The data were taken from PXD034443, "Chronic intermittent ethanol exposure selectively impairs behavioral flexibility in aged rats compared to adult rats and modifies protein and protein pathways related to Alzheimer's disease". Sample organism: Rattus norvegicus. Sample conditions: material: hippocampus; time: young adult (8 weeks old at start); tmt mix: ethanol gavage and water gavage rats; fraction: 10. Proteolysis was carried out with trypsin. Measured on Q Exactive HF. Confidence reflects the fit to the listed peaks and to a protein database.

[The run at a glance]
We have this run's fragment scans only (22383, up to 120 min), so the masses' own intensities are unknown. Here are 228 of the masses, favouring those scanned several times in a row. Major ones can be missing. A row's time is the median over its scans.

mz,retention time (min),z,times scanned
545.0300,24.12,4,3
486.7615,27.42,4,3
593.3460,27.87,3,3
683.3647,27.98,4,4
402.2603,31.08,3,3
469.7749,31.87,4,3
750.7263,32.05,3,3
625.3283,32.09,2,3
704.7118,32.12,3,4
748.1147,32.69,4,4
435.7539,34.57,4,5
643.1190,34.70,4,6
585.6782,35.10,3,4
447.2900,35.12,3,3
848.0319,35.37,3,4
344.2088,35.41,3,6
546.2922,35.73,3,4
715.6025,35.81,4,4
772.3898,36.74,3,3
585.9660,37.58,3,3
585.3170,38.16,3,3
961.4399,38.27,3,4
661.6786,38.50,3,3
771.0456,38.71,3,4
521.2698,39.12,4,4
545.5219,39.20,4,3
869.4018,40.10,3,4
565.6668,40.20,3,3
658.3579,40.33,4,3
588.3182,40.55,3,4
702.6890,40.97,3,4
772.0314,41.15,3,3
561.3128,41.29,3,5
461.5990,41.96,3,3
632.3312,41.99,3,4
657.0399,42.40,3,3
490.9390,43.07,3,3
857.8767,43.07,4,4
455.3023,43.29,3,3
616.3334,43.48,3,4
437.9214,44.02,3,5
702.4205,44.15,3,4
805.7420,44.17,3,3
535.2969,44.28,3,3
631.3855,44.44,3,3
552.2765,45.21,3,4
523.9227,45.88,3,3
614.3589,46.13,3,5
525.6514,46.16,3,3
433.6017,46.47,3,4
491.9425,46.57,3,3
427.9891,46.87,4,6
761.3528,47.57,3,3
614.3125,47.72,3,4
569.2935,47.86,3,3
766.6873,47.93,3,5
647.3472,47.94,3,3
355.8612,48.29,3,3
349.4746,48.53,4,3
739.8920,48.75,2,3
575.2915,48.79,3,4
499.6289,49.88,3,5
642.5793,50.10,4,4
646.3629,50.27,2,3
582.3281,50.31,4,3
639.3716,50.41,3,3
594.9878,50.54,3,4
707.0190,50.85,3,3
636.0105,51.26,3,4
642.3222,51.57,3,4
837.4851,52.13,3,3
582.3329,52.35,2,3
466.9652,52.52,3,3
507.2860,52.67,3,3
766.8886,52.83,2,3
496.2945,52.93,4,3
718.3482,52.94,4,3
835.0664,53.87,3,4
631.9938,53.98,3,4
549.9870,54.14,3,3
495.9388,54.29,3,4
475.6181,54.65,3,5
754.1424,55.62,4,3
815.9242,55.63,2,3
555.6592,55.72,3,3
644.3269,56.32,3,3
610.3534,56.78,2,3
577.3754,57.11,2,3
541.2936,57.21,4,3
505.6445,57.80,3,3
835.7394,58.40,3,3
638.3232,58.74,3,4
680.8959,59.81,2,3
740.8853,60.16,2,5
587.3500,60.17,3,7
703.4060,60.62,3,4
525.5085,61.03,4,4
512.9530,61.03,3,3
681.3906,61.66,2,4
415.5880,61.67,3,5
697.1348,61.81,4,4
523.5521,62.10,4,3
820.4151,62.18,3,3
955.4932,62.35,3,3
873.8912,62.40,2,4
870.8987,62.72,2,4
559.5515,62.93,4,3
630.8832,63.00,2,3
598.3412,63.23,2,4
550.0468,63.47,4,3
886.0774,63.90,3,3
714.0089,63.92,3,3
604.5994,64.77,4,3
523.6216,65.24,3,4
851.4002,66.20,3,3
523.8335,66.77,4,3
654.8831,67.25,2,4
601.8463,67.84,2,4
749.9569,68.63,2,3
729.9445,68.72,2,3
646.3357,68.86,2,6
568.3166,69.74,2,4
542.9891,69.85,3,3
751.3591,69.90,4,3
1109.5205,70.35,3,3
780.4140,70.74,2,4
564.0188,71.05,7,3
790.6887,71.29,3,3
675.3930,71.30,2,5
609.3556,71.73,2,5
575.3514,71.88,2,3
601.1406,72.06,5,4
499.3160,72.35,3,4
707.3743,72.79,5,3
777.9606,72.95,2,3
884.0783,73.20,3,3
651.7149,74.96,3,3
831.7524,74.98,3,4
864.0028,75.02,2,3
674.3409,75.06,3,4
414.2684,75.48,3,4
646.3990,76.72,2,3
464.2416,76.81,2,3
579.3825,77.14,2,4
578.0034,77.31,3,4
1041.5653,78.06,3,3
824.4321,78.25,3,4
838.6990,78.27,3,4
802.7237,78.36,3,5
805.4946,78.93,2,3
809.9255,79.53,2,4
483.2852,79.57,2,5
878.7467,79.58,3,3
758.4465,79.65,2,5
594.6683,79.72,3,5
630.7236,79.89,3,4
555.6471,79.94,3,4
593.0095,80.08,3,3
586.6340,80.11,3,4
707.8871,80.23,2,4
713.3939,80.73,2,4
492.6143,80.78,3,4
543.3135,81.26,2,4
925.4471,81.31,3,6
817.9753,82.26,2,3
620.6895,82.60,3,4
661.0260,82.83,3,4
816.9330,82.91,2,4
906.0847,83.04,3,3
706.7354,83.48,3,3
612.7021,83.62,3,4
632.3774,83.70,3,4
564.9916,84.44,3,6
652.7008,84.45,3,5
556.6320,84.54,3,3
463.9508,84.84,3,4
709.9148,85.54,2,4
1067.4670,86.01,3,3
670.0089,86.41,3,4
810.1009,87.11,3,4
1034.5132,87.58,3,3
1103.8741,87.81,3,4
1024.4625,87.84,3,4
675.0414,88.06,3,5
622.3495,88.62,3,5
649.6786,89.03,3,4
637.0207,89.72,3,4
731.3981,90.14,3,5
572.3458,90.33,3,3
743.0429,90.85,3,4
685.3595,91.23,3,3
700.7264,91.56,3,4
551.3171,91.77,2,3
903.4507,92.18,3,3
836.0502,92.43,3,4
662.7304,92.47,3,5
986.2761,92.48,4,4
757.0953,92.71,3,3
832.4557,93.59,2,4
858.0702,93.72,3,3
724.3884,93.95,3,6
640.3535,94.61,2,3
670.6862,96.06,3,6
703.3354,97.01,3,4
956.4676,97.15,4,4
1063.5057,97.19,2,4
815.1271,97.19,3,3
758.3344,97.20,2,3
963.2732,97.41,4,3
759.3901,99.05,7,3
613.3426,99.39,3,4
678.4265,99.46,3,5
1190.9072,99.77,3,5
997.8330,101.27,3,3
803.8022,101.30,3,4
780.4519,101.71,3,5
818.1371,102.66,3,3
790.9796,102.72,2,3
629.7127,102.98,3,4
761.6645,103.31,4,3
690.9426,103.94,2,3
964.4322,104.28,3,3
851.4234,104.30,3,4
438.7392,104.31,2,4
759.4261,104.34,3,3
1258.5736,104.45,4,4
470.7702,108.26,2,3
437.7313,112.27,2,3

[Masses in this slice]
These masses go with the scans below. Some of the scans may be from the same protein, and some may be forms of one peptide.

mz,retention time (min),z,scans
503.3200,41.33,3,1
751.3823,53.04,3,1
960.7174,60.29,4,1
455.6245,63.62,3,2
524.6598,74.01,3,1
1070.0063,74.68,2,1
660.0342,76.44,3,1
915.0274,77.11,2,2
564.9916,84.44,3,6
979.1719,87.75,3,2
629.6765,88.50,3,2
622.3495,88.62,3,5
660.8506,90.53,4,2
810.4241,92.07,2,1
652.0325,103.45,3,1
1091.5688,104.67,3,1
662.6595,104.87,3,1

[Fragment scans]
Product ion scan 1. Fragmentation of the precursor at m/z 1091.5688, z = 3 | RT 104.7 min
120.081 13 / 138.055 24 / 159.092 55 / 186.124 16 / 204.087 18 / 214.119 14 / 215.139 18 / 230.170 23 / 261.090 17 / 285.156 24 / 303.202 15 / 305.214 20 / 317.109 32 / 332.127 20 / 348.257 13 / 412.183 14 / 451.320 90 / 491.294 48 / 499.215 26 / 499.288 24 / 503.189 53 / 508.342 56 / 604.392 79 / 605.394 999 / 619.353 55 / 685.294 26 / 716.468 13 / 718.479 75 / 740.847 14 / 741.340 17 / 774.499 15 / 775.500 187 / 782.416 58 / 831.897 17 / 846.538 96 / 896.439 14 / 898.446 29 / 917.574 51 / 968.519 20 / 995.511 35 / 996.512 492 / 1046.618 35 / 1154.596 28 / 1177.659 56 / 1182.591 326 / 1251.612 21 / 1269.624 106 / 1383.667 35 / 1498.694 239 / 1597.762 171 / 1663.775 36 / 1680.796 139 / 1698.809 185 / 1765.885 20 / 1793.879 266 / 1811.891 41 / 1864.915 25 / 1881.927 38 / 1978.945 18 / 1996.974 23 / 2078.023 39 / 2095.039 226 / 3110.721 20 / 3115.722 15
Sequences that fit:
* (+304.21)-WQYDVWSNDVTLANVMEAAGLPGK(+304.21) | high
From: Adenylate cyclase type 1 (Adcy1, A0ABK0LB28)
Peak annotations:
605.394 → y3
996.512 → b5
1182.591 → b6
1793.879 → b12-H2O
1498.694 → b9
775.500 → y5
1698.809 → b11
1597.762 → b10
1680.796 → b11-H2O
1269.624 → b7
846.538 → y6
451.320 → y1
718.479 → y4
782.416 → b3
1177.659 → y9
508.342 → y2
619.353 → b2
159.092 → Imm-W
503.189 → internal WSND
917.574 → y7
491.294 → b1
1811.891 → b12
2078.023 → b15-H2O
1383.667 → b8
1046.618 → y8
317.109 → internal SND
1154.596 → a6
1864.915 → b13-H2O
285.156 → internal ANV
1996.974 → b14
1251.612 → b7-H2O
332.127 → internal MEA
968.519 → a5
305.214 → cleaved tag
215.139 → internal TL
261.090 → internal ME
186.124 → internal NV-CO
303.202 → y3++
214.119 → internal NV

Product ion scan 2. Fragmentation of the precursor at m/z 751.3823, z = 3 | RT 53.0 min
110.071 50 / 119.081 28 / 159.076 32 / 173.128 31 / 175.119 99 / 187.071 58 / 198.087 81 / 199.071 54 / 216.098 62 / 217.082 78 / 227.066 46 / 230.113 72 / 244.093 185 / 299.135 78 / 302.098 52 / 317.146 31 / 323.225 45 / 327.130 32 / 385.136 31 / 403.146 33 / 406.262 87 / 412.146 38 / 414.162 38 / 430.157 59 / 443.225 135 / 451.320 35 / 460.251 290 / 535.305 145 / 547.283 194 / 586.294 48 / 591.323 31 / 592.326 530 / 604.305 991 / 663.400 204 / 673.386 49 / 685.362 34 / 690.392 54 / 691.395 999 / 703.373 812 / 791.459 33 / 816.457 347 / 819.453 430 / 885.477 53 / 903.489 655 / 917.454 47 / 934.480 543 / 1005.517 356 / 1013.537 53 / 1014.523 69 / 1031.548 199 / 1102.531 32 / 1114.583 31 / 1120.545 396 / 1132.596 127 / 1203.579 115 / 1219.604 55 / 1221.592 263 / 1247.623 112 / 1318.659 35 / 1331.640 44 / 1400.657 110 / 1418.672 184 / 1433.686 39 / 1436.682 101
Sequences that fit:
* (+304.21)-TEGVQDADTQSLVGSPSTR | high
From: Rho guanine nucleotide exchange factor 12 (Arhgef12, Q5BMA6)
Peak annotations:
691.395 → b4
604.305 → y6
703.373 → y7
903.489 → y9
934.480 → b6
592.326 → b3
819.453 → b5
1120.545 → b8
1005.517 → b7
816.457 → y8
460.251 → y4
1221.592 → b9
663.400 → a4
1031.548 → y10
547.283 → y5
244.093 → internal QD
1418.672 → b11-H2O
535.305 → b2
443.225 → y4-NH3
1132.596 → y11
1203.579 → b9-H2O
1247.623 → y12
1436.682 → b11
175.119 → y1
406.262 → b1
198.087 → internal QS-H2O
299.135 → internal TQS-H2O
217.082 → internal DT
230.113 → internal TQ
1014.523 → y10-NH3
216.098 → internal QS
430.157 → internal QDAD
187.071 → internal EG
199.071 → internal DT-H2O
1013.537 → y10-H2O
885.477 → y9-H2O
302.098 → internal DAD
673.386 → b4-H2O
586.294 → y6-H2O
917.454 → b6-NH3
1331.640 → b10-H2O
1433.686 → y14
1318.659 → y13
685.362 → y7-H2O
403.146 → internal DADT
791.459 → a5
159.076 → internal EG-CO
1102.531 → b8-H2O
317.146 → internal TQS
1114.583 → y11-H2O

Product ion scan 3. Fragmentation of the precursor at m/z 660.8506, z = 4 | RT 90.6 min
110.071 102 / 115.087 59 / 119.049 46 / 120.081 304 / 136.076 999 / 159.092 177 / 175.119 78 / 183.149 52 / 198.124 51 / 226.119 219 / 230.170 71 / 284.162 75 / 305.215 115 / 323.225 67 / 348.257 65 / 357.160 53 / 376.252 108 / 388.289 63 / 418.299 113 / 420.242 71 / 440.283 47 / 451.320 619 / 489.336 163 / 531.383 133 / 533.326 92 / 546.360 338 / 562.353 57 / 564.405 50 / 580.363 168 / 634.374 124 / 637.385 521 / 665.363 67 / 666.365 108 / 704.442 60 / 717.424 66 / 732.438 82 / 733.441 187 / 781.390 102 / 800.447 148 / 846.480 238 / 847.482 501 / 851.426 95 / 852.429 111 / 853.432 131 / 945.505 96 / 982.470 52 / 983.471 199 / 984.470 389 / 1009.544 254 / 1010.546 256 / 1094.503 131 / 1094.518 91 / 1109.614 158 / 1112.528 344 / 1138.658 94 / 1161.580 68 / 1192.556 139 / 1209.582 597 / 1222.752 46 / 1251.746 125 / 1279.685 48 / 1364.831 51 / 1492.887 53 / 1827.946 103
Sequences that fit:
* (+304.21)-ALGWNYVSTLASEGSYGEK(+304.21) | high
From: Metabotropic glutamate receptor 7 (Grm7, P35400)
Peak annotations:
136.076 → Imm-Y
451.320 → y1
637.385 → y3
546.360 → b3
1010.546 → b6 isotope
1009.544 → b6
846.480 → b5
159.092 → Imm-W
580.363 → y2
489.336 → b2
800.447 → y4
305.215 → cleaved tag
376.252 → b1
732.438 → b4
348.257 → a1
704.442 → a4
562.353 → y2-H2O

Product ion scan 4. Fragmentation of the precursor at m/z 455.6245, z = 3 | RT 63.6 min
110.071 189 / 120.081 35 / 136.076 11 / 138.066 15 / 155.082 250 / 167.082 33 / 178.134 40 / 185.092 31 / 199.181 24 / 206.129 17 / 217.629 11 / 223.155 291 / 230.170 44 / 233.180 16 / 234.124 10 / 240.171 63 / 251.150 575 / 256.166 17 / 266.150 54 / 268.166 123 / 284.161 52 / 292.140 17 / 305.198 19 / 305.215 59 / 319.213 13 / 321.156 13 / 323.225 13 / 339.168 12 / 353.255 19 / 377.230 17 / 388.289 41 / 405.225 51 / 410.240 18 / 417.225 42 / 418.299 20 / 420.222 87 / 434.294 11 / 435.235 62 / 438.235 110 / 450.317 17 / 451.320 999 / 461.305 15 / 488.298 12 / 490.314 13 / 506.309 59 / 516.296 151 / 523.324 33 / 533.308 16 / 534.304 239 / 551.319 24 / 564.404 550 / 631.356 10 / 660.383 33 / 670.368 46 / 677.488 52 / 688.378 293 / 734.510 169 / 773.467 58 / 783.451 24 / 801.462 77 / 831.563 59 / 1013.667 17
Sequences that fit:
* HLPSVPGLLK(+304.21) | high
From: Amine oxidase [flavin-containing] B (Maob, P19643)
Peak annotations:
451.320 → y1
251.150 → b2
564.404 → y2
688.378 → b7
223.155 → a2
155.082 → internal PG
534.304 → b5
110.071 → Imm-H
734.510 → y4
516.296 → b5-H2O
268.166 → internal PGL
438.235 → internal PSVPG
801.462 → b8
435.235 → b4
305.215 → cleaved tag
831.563 → y5
506.309 → a5
773.467 → a8
266.150 → internal PSV-H2O
284.161 → internal PSV
677.488 → y3
670.368 → b7-H2O
417.225 → b4-H2O
167.082 → internal PS-H2O
660.383 → a7
185.092 → internal PS
551.319 → internal PSVPGL
783.451 → b8-H2O
434.294 → y1-NH3
631.356 → b6

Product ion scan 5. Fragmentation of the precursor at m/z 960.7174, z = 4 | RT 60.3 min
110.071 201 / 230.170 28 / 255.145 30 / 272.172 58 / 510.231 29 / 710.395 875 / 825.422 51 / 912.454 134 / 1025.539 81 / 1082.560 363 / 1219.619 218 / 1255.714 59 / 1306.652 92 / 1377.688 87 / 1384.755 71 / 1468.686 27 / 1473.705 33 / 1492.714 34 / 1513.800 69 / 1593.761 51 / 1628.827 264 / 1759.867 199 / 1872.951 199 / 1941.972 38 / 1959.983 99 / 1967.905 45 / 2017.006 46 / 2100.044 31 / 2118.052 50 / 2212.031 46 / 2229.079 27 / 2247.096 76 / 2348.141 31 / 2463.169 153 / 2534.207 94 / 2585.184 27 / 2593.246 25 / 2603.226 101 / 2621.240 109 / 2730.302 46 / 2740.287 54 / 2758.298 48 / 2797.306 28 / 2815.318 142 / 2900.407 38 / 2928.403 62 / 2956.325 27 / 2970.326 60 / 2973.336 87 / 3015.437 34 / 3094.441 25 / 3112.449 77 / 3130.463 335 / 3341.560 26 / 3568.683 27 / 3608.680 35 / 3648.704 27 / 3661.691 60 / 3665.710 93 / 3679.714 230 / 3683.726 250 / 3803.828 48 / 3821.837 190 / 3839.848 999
Sequences that fit:
* (+304.21)-STSENK(+304.21)EEDMLSGTETDASHGLSDPNLNPR | high
From: Leucine rich repeat containing 47 (Lrrc47, F1LT49)
Peak annotations:
3839.848 → parent
710.395 → y6
1082.560 → y10
3130.463 → b24
1628.827 → b9
1219.619 → y11
110.071 → Imm-H
1872.951 → b11
1759.867 → b10
2463.169 → b17
2815.318 → b21
912.454 → y8
2621.240 → b19
2603.226 → b19-H2O
1959.983 → b12
2534.207 → b18
3665.710 → b29
1306.652 → y12
1377.688 → y13
1025.539 → y9
3112.449 → b24-H2O
2247.096 → b15
1384.755 → b7
1513.800 → b8
2928.403 → b22
1255.714 → b6
272.172 → y2
2740.287 → b20-H2O
1593.761 → y15
825.422 → y7
2118.052 → b14
2758.298 → b20
2730.302 → a20
2017.006 → b13
2212.031 → y21
1967.905 → y19
1941.972 → b12-H2O
2900.407 → a22
1492.714 → y14
3015.437 → b23
2348.141 → b16
2100.044 → b14-H2O
255.145 → y2-NH3
2797.306 → b21-H2O
2229.079 → b15-H2O
3648.704 → b29-NH3
3568.683 → b28
3341.560 → b26
2593.246 → a19

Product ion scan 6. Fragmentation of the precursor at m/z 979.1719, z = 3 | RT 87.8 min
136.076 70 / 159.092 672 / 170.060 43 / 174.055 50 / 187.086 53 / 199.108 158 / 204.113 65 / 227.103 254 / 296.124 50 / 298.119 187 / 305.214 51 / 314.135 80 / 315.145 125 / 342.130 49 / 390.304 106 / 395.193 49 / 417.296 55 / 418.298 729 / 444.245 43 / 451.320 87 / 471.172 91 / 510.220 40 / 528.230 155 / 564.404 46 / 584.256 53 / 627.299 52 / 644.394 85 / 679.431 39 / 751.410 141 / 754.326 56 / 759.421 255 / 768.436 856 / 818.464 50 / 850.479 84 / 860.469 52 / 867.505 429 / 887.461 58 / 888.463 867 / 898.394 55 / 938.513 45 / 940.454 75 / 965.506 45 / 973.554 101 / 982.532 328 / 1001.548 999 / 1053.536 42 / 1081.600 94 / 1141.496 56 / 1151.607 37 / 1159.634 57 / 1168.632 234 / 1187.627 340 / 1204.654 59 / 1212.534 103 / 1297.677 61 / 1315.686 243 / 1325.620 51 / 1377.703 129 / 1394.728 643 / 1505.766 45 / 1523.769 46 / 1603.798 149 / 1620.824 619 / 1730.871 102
Sequences that fit:
* (+304.21)-IPEDEIWQPEPESVDVPARPITN | high
From: Amine oxidase [flavin-containing] B (Maob, P19643)
Peak annotations:
1001.548 → b6
888.463 → b5
768.436 → y7
418.298 → b1
159.092 → Imm-W
1394.728 → y13
1620.824 → y15
867.505 → y8
1187.627 → b7
982.532 → y9
759.421 → b4
227.103 → internal PE
1315.686 → b8
1168.632 → y11
199.108 → internal PE-CO
528.230 → internal PESVD
1603.798 → y15-NH3
751.410 → y7-NH3
1377.703 → y13-NH3
315.145 → internal WQ
390.304 → a1
1730.871 → y16-H2O
973.554 → a6
1081.600 → y10
471.172 → internal PEDE
644.394 → b3
850.479 → y8-NH3
314.135 → internal PES
1297.677 → y12
1159.634 → a7
584.256 → internal PEDEI
860.469 → a5
627.299 → internal PESVDV
305.214 → cleaved tag
296.124 → internal PES-H2O
342.130 → internal PED
1523.769 → y14
1505.766 → y14-H2O
965.506 → y9-NH3
444.245 → y4
1151.607 → y11-NH3

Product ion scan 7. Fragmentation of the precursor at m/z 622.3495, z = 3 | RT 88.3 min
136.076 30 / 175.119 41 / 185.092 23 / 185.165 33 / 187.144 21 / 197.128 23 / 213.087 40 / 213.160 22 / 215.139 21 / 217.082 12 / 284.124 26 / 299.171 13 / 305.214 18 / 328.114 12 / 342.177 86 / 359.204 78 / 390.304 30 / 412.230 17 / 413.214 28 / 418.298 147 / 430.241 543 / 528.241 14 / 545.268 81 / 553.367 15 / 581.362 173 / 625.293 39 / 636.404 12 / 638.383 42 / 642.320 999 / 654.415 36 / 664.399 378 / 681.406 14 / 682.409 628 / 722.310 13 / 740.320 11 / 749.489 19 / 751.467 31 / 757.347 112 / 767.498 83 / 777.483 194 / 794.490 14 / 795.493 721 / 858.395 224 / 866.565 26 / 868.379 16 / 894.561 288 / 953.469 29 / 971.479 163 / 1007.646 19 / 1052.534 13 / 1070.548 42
Sequences that fit:
* (+304.21)-LYTLVLTDPDAPSR | high
From: Phosphatidylethanolamine-binding protein 1 (Pebp1, P31044)
Peak annotations:
642.320 → y6
795.493 → b4
682.409 → b3
430.241 → y4
664.399 → b3-H2O
894.561 → b5
858.395 → y8
777.483 → b4-H2O
581.362 → b2
971.479 → y9
418.298 → b1
757.347 → y7
342.177 → y3-NH3
767.498 → a4
545.268 → y5
359.204 → y3
1070.548 → y10
175.119 → y1
213.087 → internal DP
625.293 → y6-NH3
654.415 → a3
185.165 → internal LV-CO
390.304 → a1
136.076 → Imm-Y
953.469 → y9-H2O
413.214 → y4-NH3
284.124 → internal PDA
866.565 → a5
185.092 → internal PS
197.128 → internal TL-H2O
213.160 → internal LV
215.139 → internal TL
187.144 → internal TL-CO
1007.646 → b6
305.214 → cleaved tag
412.230 → y4-H2O
553.367 → a2
528.241 → y5-NH3
1052.534 → y10-H2O
328.114 → internal DPD
217.082 → internal TD
740.320 → y7-NH3

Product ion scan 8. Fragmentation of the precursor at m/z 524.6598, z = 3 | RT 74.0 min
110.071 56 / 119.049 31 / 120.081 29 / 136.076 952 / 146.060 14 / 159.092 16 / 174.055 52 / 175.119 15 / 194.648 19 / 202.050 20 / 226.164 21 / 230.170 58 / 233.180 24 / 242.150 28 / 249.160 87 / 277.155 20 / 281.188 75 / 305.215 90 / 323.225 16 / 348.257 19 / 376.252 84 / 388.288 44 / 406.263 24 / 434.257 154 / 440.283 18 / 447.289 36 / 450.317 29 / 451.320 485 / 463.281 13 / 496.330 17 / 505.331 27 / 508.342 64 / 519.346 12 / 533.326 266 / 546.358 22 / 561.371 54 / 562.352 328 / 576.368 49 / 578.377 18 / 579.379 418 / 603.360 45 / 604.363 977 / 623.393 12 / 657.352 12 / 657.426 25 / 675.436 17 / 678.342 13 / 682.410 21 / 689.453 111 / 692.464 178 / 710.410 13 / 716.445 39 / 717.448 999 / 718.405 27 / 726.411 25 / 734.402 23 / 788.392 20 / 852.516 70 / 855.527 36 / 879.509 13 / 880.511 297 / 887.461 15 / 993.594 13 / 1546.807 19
Sequences that fit:
* (+304.21)-EVALYLQK(+304.21) | high
From: Coiled-coil domain containing 85A (Ccdc85a, A0ABK0LS67)
Peak annotations:
717.448 → b4
604.363 → b3
136.076 → Imm-Y
451.320 → y1
579.379 → y2
562.352 → y2-NH3
880.511 → b5
533.326 → b2
692.464 → y3
434.257 → b1
689.453 → a4
305.215 → cleaved tag
249.160 → internal LY-CO
852.516 → a5
561.371 → y2-H2O
576.368 → a3
855.527 → y4
242.150 → internal LQ
505.331 → a2
406.263 → a1
226.164 → y1++
277.155 → internal LY
675.436 → y3-NH3
993.594 → b6

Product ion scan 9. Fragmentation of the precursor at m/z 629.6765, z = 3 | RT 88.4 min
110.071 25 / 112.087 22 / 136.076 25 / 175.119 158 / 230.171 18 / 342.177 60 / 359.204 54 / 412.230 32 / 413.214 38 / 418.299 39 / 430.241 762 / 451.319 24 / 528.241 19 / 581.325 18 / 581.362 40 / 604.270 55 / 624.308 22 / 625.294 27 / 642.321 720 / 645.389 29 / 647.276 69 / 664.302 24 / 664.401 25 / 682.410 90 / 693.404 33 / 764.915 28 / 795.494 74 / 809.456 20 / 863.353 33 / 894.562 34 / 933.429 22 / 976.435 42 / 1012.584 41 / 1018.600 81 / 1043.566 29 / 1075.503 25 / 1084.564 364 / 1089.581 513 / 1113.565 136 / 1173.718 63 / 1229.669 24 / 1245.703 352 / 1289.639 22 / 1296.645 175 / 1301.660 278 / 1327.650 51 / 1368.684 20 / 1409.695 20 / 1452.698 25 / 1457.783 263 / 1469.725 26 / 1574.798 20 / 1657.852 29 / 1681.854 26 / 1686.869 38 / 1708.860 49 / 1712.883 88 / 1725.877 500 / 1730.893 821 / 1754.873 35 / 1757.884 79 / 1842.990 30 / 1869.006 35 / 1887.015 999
Relative to scan 7, this peptide measures about 21.98 Da heavier. The peaks in common include scan 7's b1, b2, b3, b4, b5, y1, y3 and y4. Shifted by that mass: that scan's y6 to 664.302.
Sequences that fit:
* (+304.21)-LYTLVLTDPDAPSR with a sodium ion in place of a proton (+21.982 Da); the site is not settled | fairly high
From: Phosphatidylethanolamine-binding protein 1 (Pebp1, P31044)
Peak annotations:
1887.015 → parent
430.241 → y4
1457.783 → b10
175.119 → y1
682.410 → b3
795.494 → b4
647.276 → y6-NH3
342.177 → y3-NH3
359.204 → y3
976.435 → y9-NH3
581.362 → b2
418.299 → b1
413.214 → y4-NH3
894.562 → b5
863.353 → y8-NH3
412.230 → y4-H2O
1469.725 → y13
664.401 → b3-H2O
1075.503 → y10-NH3
1452.698 → y13-NH3
136.076 → Imm-Y
664.302 → y6
112.087 → Imm-R-NH3
1289.639 → y12-NH3

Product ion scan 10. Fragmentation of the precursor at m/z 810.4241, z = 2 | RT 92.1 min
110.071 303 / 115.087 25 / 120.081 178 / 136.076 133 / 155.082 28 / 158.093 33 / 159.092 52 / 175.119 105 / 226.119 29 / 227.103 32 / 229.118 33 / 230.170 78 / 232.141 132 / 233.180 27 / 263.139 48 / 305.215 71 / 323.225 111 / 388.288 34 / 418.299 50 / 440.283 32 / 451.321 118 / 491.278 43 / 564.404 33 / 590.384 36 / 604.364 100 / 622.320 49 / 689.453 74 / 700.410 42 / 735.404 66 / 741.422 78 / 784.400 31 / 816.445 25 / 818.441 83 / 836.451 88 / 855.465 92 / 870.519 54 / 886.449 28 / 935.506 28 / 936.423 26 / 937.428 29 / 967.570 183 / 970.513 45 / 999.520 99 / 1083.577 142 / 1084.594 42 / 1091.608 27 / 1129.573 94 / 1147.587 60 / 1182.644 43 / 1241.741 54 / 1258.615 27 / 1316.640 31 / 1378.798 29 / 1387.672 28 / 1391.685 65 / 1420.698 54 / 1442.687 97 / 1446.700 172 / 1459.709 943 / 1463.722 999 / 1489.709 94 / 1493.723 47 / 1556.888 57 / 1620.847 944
Sequences that fit:
* (+304.21)-GEMLTYFLEGR | high
From: Adenylate cyclase type 1 (Adcy1, A0ABK0LB28)
Peak annotations:
120.081 → Imm-F
136.076 → Imm-Y
232.141 → y2
175.119 → y1
999.520 → b6
1129.573 → y9
836.451 → b5
818.441 → b5-H2O
305.215 → cleaved tag
735.404 → b4
622.320 → b3
491.278 → b2
158.093 → y1-NH3
784.400 → y6
1258.615 → y10

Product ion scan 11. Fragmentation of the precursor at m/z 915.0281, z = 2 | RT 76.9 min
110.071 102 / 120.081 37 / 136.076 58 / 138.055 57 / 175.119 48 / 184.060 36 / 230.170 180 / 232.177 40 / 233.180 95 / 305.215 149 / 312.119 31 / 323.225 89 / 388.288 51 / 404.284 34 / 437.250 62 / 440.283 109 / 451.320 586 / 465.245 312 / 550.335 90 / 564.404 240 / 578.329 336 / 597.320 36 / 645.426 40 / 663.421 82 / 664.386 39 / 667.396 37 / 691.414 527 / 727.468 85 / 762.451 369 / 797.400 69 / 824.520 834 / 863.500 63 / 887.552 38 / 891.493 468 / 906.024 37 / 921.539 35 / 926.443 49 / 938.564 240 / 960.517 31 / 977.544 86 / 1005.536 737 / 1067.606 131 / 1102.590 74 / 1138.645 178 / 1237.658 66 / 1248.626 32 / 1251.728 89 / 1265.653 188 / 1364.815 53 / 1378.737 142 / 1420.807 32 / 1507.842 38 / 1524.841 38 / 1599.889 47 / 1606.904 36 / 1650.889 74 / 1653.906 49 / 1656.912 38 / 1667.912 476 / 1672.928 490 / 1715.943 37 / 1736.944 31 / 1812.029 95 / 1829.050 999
Sequences that fit:
* (+304.21)-C(+57.02)LLAENPYIK(+304.21) | high
From: AP-3 complex subunit delta-1 (Ap3d1, F7F0K5)
Peak annotations:
1829.050 → parent
824.520 → y4
1005.536 → b6
451.320 → y1
691.414 → b3
891.493 → b5
762.451 → b4
578.329 → b2
465.245 → b1
938.564 → y5
564.404 → y2
1265.653 → b8
1138.645 → y7
305.215 → cleaved tag
1378.737 → b9
1067.606 → y6
550.335 → a2
1251.728 → y8
977.544 → a6
727.468 → y3
663.421 → a3
1102.590 → b7
1237.658 → a8
863.500 → a5
437.250 → a1
136.076 → Imm-Y
1364.815 → y9
906.024 → parent-H2O++
921.539 → y5-NH3
1248.626 → b8-NH3

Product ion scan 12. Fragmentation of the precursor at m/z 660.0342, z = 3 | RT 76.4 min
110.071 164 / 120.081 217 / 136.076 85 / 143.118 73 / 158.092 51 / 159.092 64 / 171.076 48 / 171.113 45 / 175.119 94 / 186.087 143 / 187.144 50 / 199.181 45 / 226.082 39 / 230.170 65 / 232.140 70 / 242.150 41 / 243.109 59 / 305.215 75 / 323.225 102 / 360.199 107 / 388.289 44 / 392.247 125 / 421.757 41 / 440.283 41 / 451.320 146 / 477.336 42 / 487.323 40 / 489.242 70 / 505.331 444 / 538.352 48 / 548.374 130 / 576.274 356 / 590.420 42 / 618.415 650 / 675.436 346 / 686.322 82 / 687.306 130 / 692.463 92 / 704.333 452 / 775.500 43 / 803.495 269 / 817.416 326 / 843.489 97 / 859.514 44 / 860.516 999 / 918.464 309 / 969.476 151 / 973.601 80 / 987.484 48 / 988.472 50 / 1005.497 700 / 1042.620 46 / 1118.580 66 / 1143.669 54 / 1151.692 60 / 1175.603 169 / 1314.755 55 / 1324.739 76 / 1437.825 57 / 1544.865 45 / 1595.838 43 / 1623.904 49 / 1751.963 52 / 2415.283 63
Sequences that fit:
* (+304.21)-SLLGQGLSTLQSEQGR | high
From: Fibrinogen C domain containing 1 (Fibcd1, D4ADA1)
Peak annotations:
860.516 → b6
1005.497 → y9
618.415 → b3
704.333 → y6
505.331 → b2
576.274 → y5
675.436 → b4
817.416 → y7
918.464 → y8
803.495 → b5
1175.603 → y11
186.087 → internal GQ
687.306 → y6-NH3
392.247 → b1
360.199 → y3
843.489 → b6-NH3
175.119 → y1
686.322 → y6-H2O
973.601 → b7
305.215 → cleaved tag
143.118 → internal LG-CO
232.140 → y2
489.242 → y4
1118.580 → y10
243.109 → internal GQG
1143.669 → b9-H2O
158.092 → y1-NH3
988.472 → y9-NH3
987.484 → y9-H2O
1042.620 → b8-H2O
171.113 → internal LG
775.500 → a5
590.420 → a3
477.336 → a2
242.150 → internal LQ
487.323 → b2-H2O

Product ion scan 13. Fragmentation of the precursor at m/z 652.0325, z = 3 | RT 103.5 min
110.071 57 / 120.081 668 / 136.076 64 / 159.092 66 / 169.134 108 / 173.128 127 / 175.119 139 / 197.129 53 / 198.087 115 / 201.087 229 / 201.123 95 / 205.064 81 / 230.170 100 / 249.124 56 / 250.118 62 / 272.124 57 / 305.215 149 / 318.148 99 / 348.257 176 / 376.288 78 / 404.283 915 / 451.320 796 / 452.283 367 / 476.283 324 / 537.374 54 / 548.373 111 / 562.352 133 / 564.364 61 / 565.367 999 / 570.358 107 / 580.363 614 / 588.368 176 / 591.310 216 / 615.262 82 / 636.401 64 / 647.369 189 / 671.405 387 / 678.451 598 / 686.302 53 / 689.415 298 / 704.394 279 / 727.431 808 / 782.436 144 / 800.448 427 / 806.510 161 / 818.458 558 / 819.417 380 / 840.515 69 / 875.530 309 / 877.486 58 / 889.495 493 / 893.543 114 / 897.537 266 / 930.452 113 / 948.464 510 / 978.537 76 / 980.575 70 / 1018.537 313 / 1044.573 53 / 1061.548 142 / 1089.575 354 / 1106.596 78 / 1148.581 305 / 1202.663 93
Sequences that fit:
* (+304.21)-FLLQSLEDLDTSLR | high
From: Cryptochrome-2 (Cry2, Q923I8)
Peak annotations:
565.367 → b2
120.081 → Imm-F
678.451 → b3
948.464 → y8
819.417 → y7
452.283 → b1
476.283 → y4
875.530 → b5-H2O
1148.581 → y10
704.394 → y6
591.310 → y5
806.510 → b4
305.215 → cleaved tag
1061.548 → y9
175.119 → y1
893.543 → b5
930.452 → y8-H2O
537.374 → a2

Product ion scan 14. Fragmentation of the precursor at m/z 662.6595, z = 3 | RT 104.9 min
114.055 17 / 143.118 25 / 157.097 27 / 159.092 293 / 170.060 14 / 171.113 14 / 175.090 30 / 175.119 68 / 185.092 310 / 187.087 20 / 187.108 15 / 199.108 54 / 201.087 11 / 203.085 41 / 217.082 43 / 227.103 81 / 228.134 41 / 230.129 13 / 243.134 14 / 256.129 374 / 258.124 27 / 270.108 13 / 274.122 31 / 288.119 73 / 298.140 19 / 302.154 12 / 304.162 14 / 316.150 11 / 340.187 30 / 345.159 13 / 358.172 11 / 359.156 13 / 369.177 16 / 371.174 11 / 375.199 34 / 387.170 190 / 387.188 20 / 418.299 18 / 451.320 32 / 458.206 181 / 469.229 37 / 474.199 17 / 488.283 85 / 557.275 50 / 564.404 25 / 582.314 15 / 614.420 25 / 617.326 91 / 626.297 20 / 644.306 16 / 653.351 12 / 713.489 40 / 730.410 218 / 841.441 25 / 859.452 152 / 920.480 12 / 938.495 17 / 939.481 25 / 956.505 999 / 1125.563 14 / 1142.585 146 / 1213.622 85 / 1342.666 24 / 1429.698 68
Sequences that fit:
* (+42.01)-AAAMAVSEAWPELELAER | high
From: Leucine rich repeat containing 47 (Lrrc47, F1LT49)
Peak annotations:
956.505 → y8
256.129 → b3
185.092 → b2
159.092 → Imm-W
730.410 → y6
387.170 → b4
458.206 → b5
859.452 → y7
1142.585 → y9
617.326 → y5
488.283 → y4
1213.622 → y10
227.103 → internal PE
288.119 → internal SEA
1429.698 → y12
175.119 → y1
199.108 → internal PE-CO
557.275 → b6
217.082 → internal SE
203.085 → internal AM
228.134 → a3
469.229 → internal PELE
375.199 → y3
274.122 → internal AAM
175.090 → internal AM-CO
340.187 → internal PEL
258.124 → internal AW
157.097 → a2
939.481 → y8-NH3
841.441 → y7-H2O
143.118 → internal AV-CO
1342.666 → y11
626.297 → b7-H2O
387.188 → internal AVSE
298.140 → internal VSE-H2O
938.495 → y8-H2O
474.199 → internal SEAW
114.055 → b1
644.306 → b7
187.108 → internal VS
582.314 → internal PELEL
1125.563 → y9-NH3
304.162 → y2
171.113 → internal AV
243.134 → internal EL
230.129 → internal AW-CO
345.159 → internal AAMA
270.108 → internal SEA-H2O
653.351 → internal PELELA
302.154 → internal MAV
201.087 → internal EA
358.172 → y3-NH3
316.150 → internal VSE

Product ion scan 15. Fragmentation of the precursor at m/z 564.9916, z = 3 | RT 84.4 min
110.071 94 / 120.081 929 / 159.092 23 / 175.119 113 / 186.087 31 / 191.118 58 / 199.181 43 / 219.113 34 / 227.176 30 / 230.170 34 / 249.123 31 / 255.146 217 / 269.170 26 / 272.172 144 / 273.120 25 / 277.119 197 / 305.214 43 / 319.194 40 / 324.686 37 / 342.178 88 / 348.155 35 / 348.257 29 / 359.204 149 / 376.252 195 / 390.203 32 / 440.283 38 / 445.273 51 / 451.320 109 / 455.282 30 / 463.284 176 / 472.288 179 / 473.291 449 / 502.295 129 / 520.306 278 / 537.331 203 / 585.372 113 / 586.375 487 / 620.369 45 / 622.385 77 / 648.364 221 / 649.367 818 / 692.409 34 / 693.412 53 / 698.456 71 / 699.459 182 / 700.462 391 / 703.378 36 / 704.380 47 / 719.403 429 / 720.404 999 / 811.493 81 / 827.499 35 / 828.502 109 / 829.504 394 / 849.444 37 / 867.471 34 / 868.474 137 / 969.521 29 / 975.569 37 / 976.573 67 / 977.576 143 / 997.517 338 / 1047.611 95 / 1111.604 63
Sequences that fit:
* (+304.21)-ASGQAFELILSPR | high
From: Stathmin (Stmn1, P13668)
Peak annotations:
120.081 → Imm-F
719.403 → b5
520.306 → b3
648.364 → b4
255.146 → y2-NH3
376.252 → b1
472.288 → y4
463.284 → b2
359.204 → y3
272.172 → y2
502.295 → b3-H2O
175.119 → y1
585.372 → y5
342.178 → y3-NH3
698.456 → y6
445.273 → b2-H2O
620.369 → a4
305.214 → cleaved tag
849.444 → b6-NH3
348.155 → internal AFE
827.499 → y7
390.203 → internal FEL
348.257 → a1
273.120 → internal SGQ

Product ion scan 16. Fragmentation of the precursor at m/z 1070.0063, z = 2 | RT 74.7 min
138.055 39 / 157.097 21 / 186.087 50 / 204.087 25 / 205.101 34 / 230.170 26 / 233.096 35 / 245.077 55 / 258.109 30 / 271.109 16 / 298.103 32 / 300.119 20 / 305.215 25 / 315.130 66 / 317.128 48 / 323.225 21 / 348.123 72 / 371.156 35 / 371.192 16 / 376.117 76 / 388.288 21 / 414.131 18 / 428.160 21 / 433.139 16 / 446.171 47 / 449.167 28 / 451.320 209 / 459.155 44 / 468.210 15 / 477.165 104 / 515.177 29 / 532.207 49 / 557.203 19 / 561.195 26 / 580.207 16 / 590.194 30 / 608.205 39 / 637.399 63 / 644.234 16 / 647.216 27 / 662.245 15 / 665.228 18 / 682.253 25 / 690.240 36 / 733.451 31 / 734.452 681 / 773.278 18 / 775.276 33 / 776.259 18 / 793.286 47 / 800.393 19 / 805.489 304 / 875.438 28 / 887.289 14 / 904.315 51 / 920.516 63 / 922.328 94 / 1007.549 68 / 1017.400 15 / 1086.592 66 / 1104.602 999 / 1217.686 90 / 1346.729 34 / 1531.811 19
Sequences that fit:
* TMDEMGQEIPSDAPWK(+304.21) | high
From: Amine oxidase [flavin-containing] B (Maob, P19643)
Peak annotations:
1104.602 → y7
734.452 → y3
805.489 → y4
451.320 → y1
477.165 → b4
922.328 → b8
1217.686 → y8
376.117 → internal MDE
348.123 → b3
1007.549 → y6
1086.592 → y7-H2O
315.130 → internal GQE
637.399 → y2
920.516 → y5
245.077 → internal DE
904.315 → b8-H2O
186.087 → internal GQ
317.128 → internal MGQ
793.286 → b7
446.171 → internal EMGQ
459.155 → b4-H2O
608.205 → b5
233.096 → b2
371.156 → internal PSDA
1346.729 → y9
205.101 → a2
775.276 → b7-H2O
258.109 → internal QE
590.194 → b5-H2O
449.167 → a4
647.216 → b6-H2O
305.215 → cleaved tag
300.119 → internal PSD
1531.811 → y11
665.228 → b6
776.259 → b7-NH3
433.139 → internal DEMG
371.192 → internal QEI
580.207 → a5
468.210 → internal PSDAP
1017.400 → b9-H2O

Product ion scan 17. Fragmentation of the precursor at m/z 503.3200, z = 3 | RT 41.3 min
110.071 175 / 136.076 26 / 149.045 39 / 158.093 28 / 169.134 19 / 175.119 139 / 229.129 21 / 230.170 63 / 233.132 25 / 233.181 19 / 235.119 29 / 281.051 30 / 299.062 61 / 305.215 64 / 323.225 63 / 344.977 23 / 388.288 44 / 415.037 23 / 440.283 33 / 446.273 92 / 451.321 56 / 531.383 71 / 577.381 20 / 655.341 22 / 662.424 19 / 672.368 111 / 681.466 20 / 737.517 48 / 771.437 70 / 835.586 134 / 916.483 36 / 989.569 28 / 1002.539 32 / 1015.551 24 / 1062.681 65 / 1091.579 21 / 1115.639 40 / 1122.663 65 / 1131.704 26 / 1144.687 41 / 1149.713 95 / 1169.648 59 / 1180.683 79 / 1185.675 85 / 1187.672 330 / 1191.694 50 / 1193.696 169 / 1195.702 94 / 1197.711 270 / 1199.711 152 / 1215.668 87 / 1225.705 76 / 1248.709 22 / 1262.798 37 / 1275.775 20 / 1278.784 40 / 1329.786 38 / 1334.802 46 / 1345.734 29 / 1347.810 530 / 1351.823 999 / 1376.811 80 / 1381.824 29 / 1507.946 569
Sequences that fit:
* (+304.21)-K(+304.21)VPESLAR | fairly high
From: Leucine rich adaptor protein 1-like (Lurap1l, Q5BJW5)
Peak annotations:
1507.946 → parent
175.119 → y1
672.368 → y6
1149.713 → b5
446.273 → y4
771.437 → y7
1062.681 → b4
305.215 → cleaved tag
737.517 → b1
1262.798 → b6
158.093 → y1-NH3
1131.704 → b5-H2O
655.341 → y6-NH3
229.129 → y2-NH3

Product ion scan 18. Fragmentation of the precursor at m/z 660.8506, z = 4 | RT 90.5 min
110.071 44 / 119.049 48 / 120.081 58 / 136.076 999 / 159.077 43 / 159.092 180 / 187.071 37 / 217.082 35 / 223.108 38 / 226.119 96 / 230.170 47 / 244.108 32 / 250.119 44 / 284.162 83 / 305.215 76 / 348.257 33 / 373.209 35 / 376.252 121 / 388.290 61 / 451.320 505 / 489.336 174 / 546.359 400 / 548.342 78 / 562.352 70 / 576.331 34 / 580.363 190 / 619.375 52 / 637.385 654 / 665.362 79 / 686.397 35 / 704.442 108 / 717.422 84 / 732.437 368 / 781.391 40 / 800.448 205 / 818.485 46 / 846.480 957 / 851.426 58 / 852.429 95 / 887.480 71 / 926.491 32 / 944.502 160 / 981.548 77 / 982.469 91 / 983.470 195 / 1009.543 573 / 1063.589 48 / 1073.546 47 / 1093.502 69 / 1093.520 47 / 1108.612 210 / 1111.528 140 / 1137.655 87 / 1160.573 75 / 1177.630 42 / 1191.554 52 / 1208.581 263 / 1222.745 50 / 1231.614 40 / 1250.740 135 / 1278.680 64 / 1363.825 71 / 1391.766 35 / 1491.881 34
Same precursor as scan 3 and at about the same time. The peaks in common include that scan's b3, b4, b5, b6, y1, y2, y3 and y4.
Sequences that fit:
* (+304.21)-ALGWNYVSTLASEGSYGEK(+304.21) | high
From: Metabotropic glutamate receptor 7 (Grm7, P35400)
Peak annotations:
136.076 → Imm-Y
846.480 → b5
637.385 → y3
1009.543 → b6
451.320 → y1
546.359 → b3
732.437 → b4
1108.612 → b7
800.448 → y4
580.363 → y2
159.092 → Imm-W
489.336 → b2
944.502 → y6
376.252 → b1
704.442 → a4
981.548 → a6
305.215 → cleaved tag
1160.573 → y8
887.480 → y5
562.352 → y2-H2O
1278.680 → b9-H2O
619.375 → y3-H2O
1073.546 → y7
818.485 → a5
159.077 → internal AS
1177.630 → b8-H2O
1231.614 → y9
187.071 → internal EG
373.209 → internal STLA
217.082 → internal SE
1391.766 → b10-H2O
348.257 → a1
926.491 → y6-H2O
244.108 → internal GW

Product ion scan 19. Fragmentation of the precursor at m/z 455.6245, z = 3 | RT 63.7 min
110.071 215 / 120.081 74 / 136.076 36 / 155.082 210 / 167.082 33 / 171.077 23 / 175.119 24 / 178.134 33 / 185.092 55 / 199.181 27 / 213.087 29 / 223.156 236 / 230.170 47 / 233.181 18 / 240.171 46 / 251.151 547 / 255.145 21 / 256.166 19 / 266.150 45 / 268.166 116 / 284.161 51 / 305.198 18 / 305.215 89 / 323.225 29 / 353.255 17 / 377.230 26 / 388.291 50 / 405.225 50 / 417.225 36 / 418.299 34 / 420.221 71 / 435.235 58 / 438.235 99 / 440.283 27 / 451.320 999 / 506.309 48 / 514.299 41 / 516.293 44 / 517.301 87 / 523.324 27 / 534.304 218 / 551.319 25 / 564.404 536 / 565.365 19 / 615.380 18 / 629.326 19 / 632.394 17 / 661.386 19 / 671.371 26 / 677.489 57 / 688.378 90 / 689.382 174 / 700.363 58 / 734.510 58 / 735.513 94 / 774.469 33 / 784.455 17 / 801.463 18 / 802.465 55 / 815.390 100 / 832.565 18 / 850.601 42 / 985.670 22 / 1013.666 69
The same precursor as scan 4 and at about the same time. Shared peaks include that scan's b4, b5, b7, b8, y1, y2, y3 and y4.
Sequences that fit:
* HLPSVPGLLK(+304.21) | high
From: Amine oxidase [flavin-containing] B (Maob, P19643)
Peak annotations:
451.320 → y1
251.151 → b2
564.404 → y2
223.156 → a2
534.304 → b5
110.071 → Imm-H
155.082 → internal PG
268.166 → internal PGL
438.235 → internal PSVPG
688.378 → b7
305.215 → cleaved tag
734.510 → y4
435.235 → b4
677.489 → y3
185.092 → internal PS
284.161 → internal PSV
506.309 → a5
266.150 → internal PSV-H2O
516.293 → b5-H2O
417.225 → b4-H2O
167.082 → internal PS-H2O
551.319 → internal PSVPGL
801.463 → b8

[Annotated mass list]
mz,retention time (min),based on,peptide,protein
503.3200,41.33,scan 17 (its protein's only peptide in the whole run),(+304.21)-K(+304.21)VPESLAR,Lurap1l (rests on one peptide)
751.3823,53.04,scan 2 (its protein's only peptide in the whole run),(+304.21)-TEGVQDADTQSLVGSPSTR,Arhgef12 (rests on one peptide)
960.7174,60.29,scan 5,(+304.21)-STSENK(+304.21)EEDMLSGTETDASHGLSDPNLNPR,Lrrc47
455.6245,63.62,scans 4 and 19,HLPSVPGLLK(+304.21),Maob
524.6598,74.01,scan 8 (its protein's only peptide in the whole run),(+304.21)-EVALYLQK(+304.21),Ccdc85a (rests on one peptide)
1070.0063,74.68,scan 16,TMDEMGQEIPSDAPWK(+304.21),Maob
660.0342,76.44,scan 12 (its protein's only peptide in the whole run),(+304.21)-SLLGQGLSTLQSEQGR,Fibcd1 (rests on one peptide)
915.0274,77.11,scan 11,(+304.21)-C(+57.02)LLAENPYIK(+304.21),Ap3d1
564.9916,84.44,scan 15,(+304.21)-ASGQAFELILSPR,Stmn1
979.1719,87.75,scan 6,(+304.21)-IPEDEIWQPEPESVDVPARPITN,Maob
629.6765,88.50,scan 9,(+304.21)-LYTLVLTDPDAPSR with a sodium ion in place of a proton (+21.982 Da) (unlocalised),Pebp1
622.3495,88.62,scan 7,(+304.21)-LYTLVLTDPDAPSR,Pebp1
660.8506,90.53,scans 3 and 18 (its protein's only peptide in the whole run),(+304.21)-ALGWNYVSTLASEGSYGEK(+304.21),Grm7 (rests on one peptide)
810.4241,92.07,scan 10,(+304.21)-GEMLTYFLEGR,Adcy1
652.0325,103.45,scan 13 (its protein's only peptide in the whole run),(+304.21)-FLLQSLEDLDTSLR,Cry2 (rests on one peptide)
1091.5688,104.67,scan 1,(+304.21)-WQYDVWSNDVTLANVMEAAGLPGK(+304.21),Adcy1
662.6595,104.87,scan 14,(+42.01)-AAAMAVSEAWPELELAER,Lrrc47

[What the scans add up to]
- Scans 1 and 10: 2 peptides of Adenylate cyclase type 1 (Adcy1, A0ABK0LB28). These scans cover residues 413-436 and 1046-1056 of its 1119 residues.
- Scans 4, 6, 16 and 19: 3 peptides of Amine oxidase [flavin-containing] B (Maob, P19643). These scans cover residues 121-136, 457-479 and 485-494 of its 520 residues.
- Scans 5 and 14: 2 peptides of Leucine rich repeat containing 47 (Lrrc47, F1LT49). These scans cover residues 23-40 and 528-557 of its 601 residues.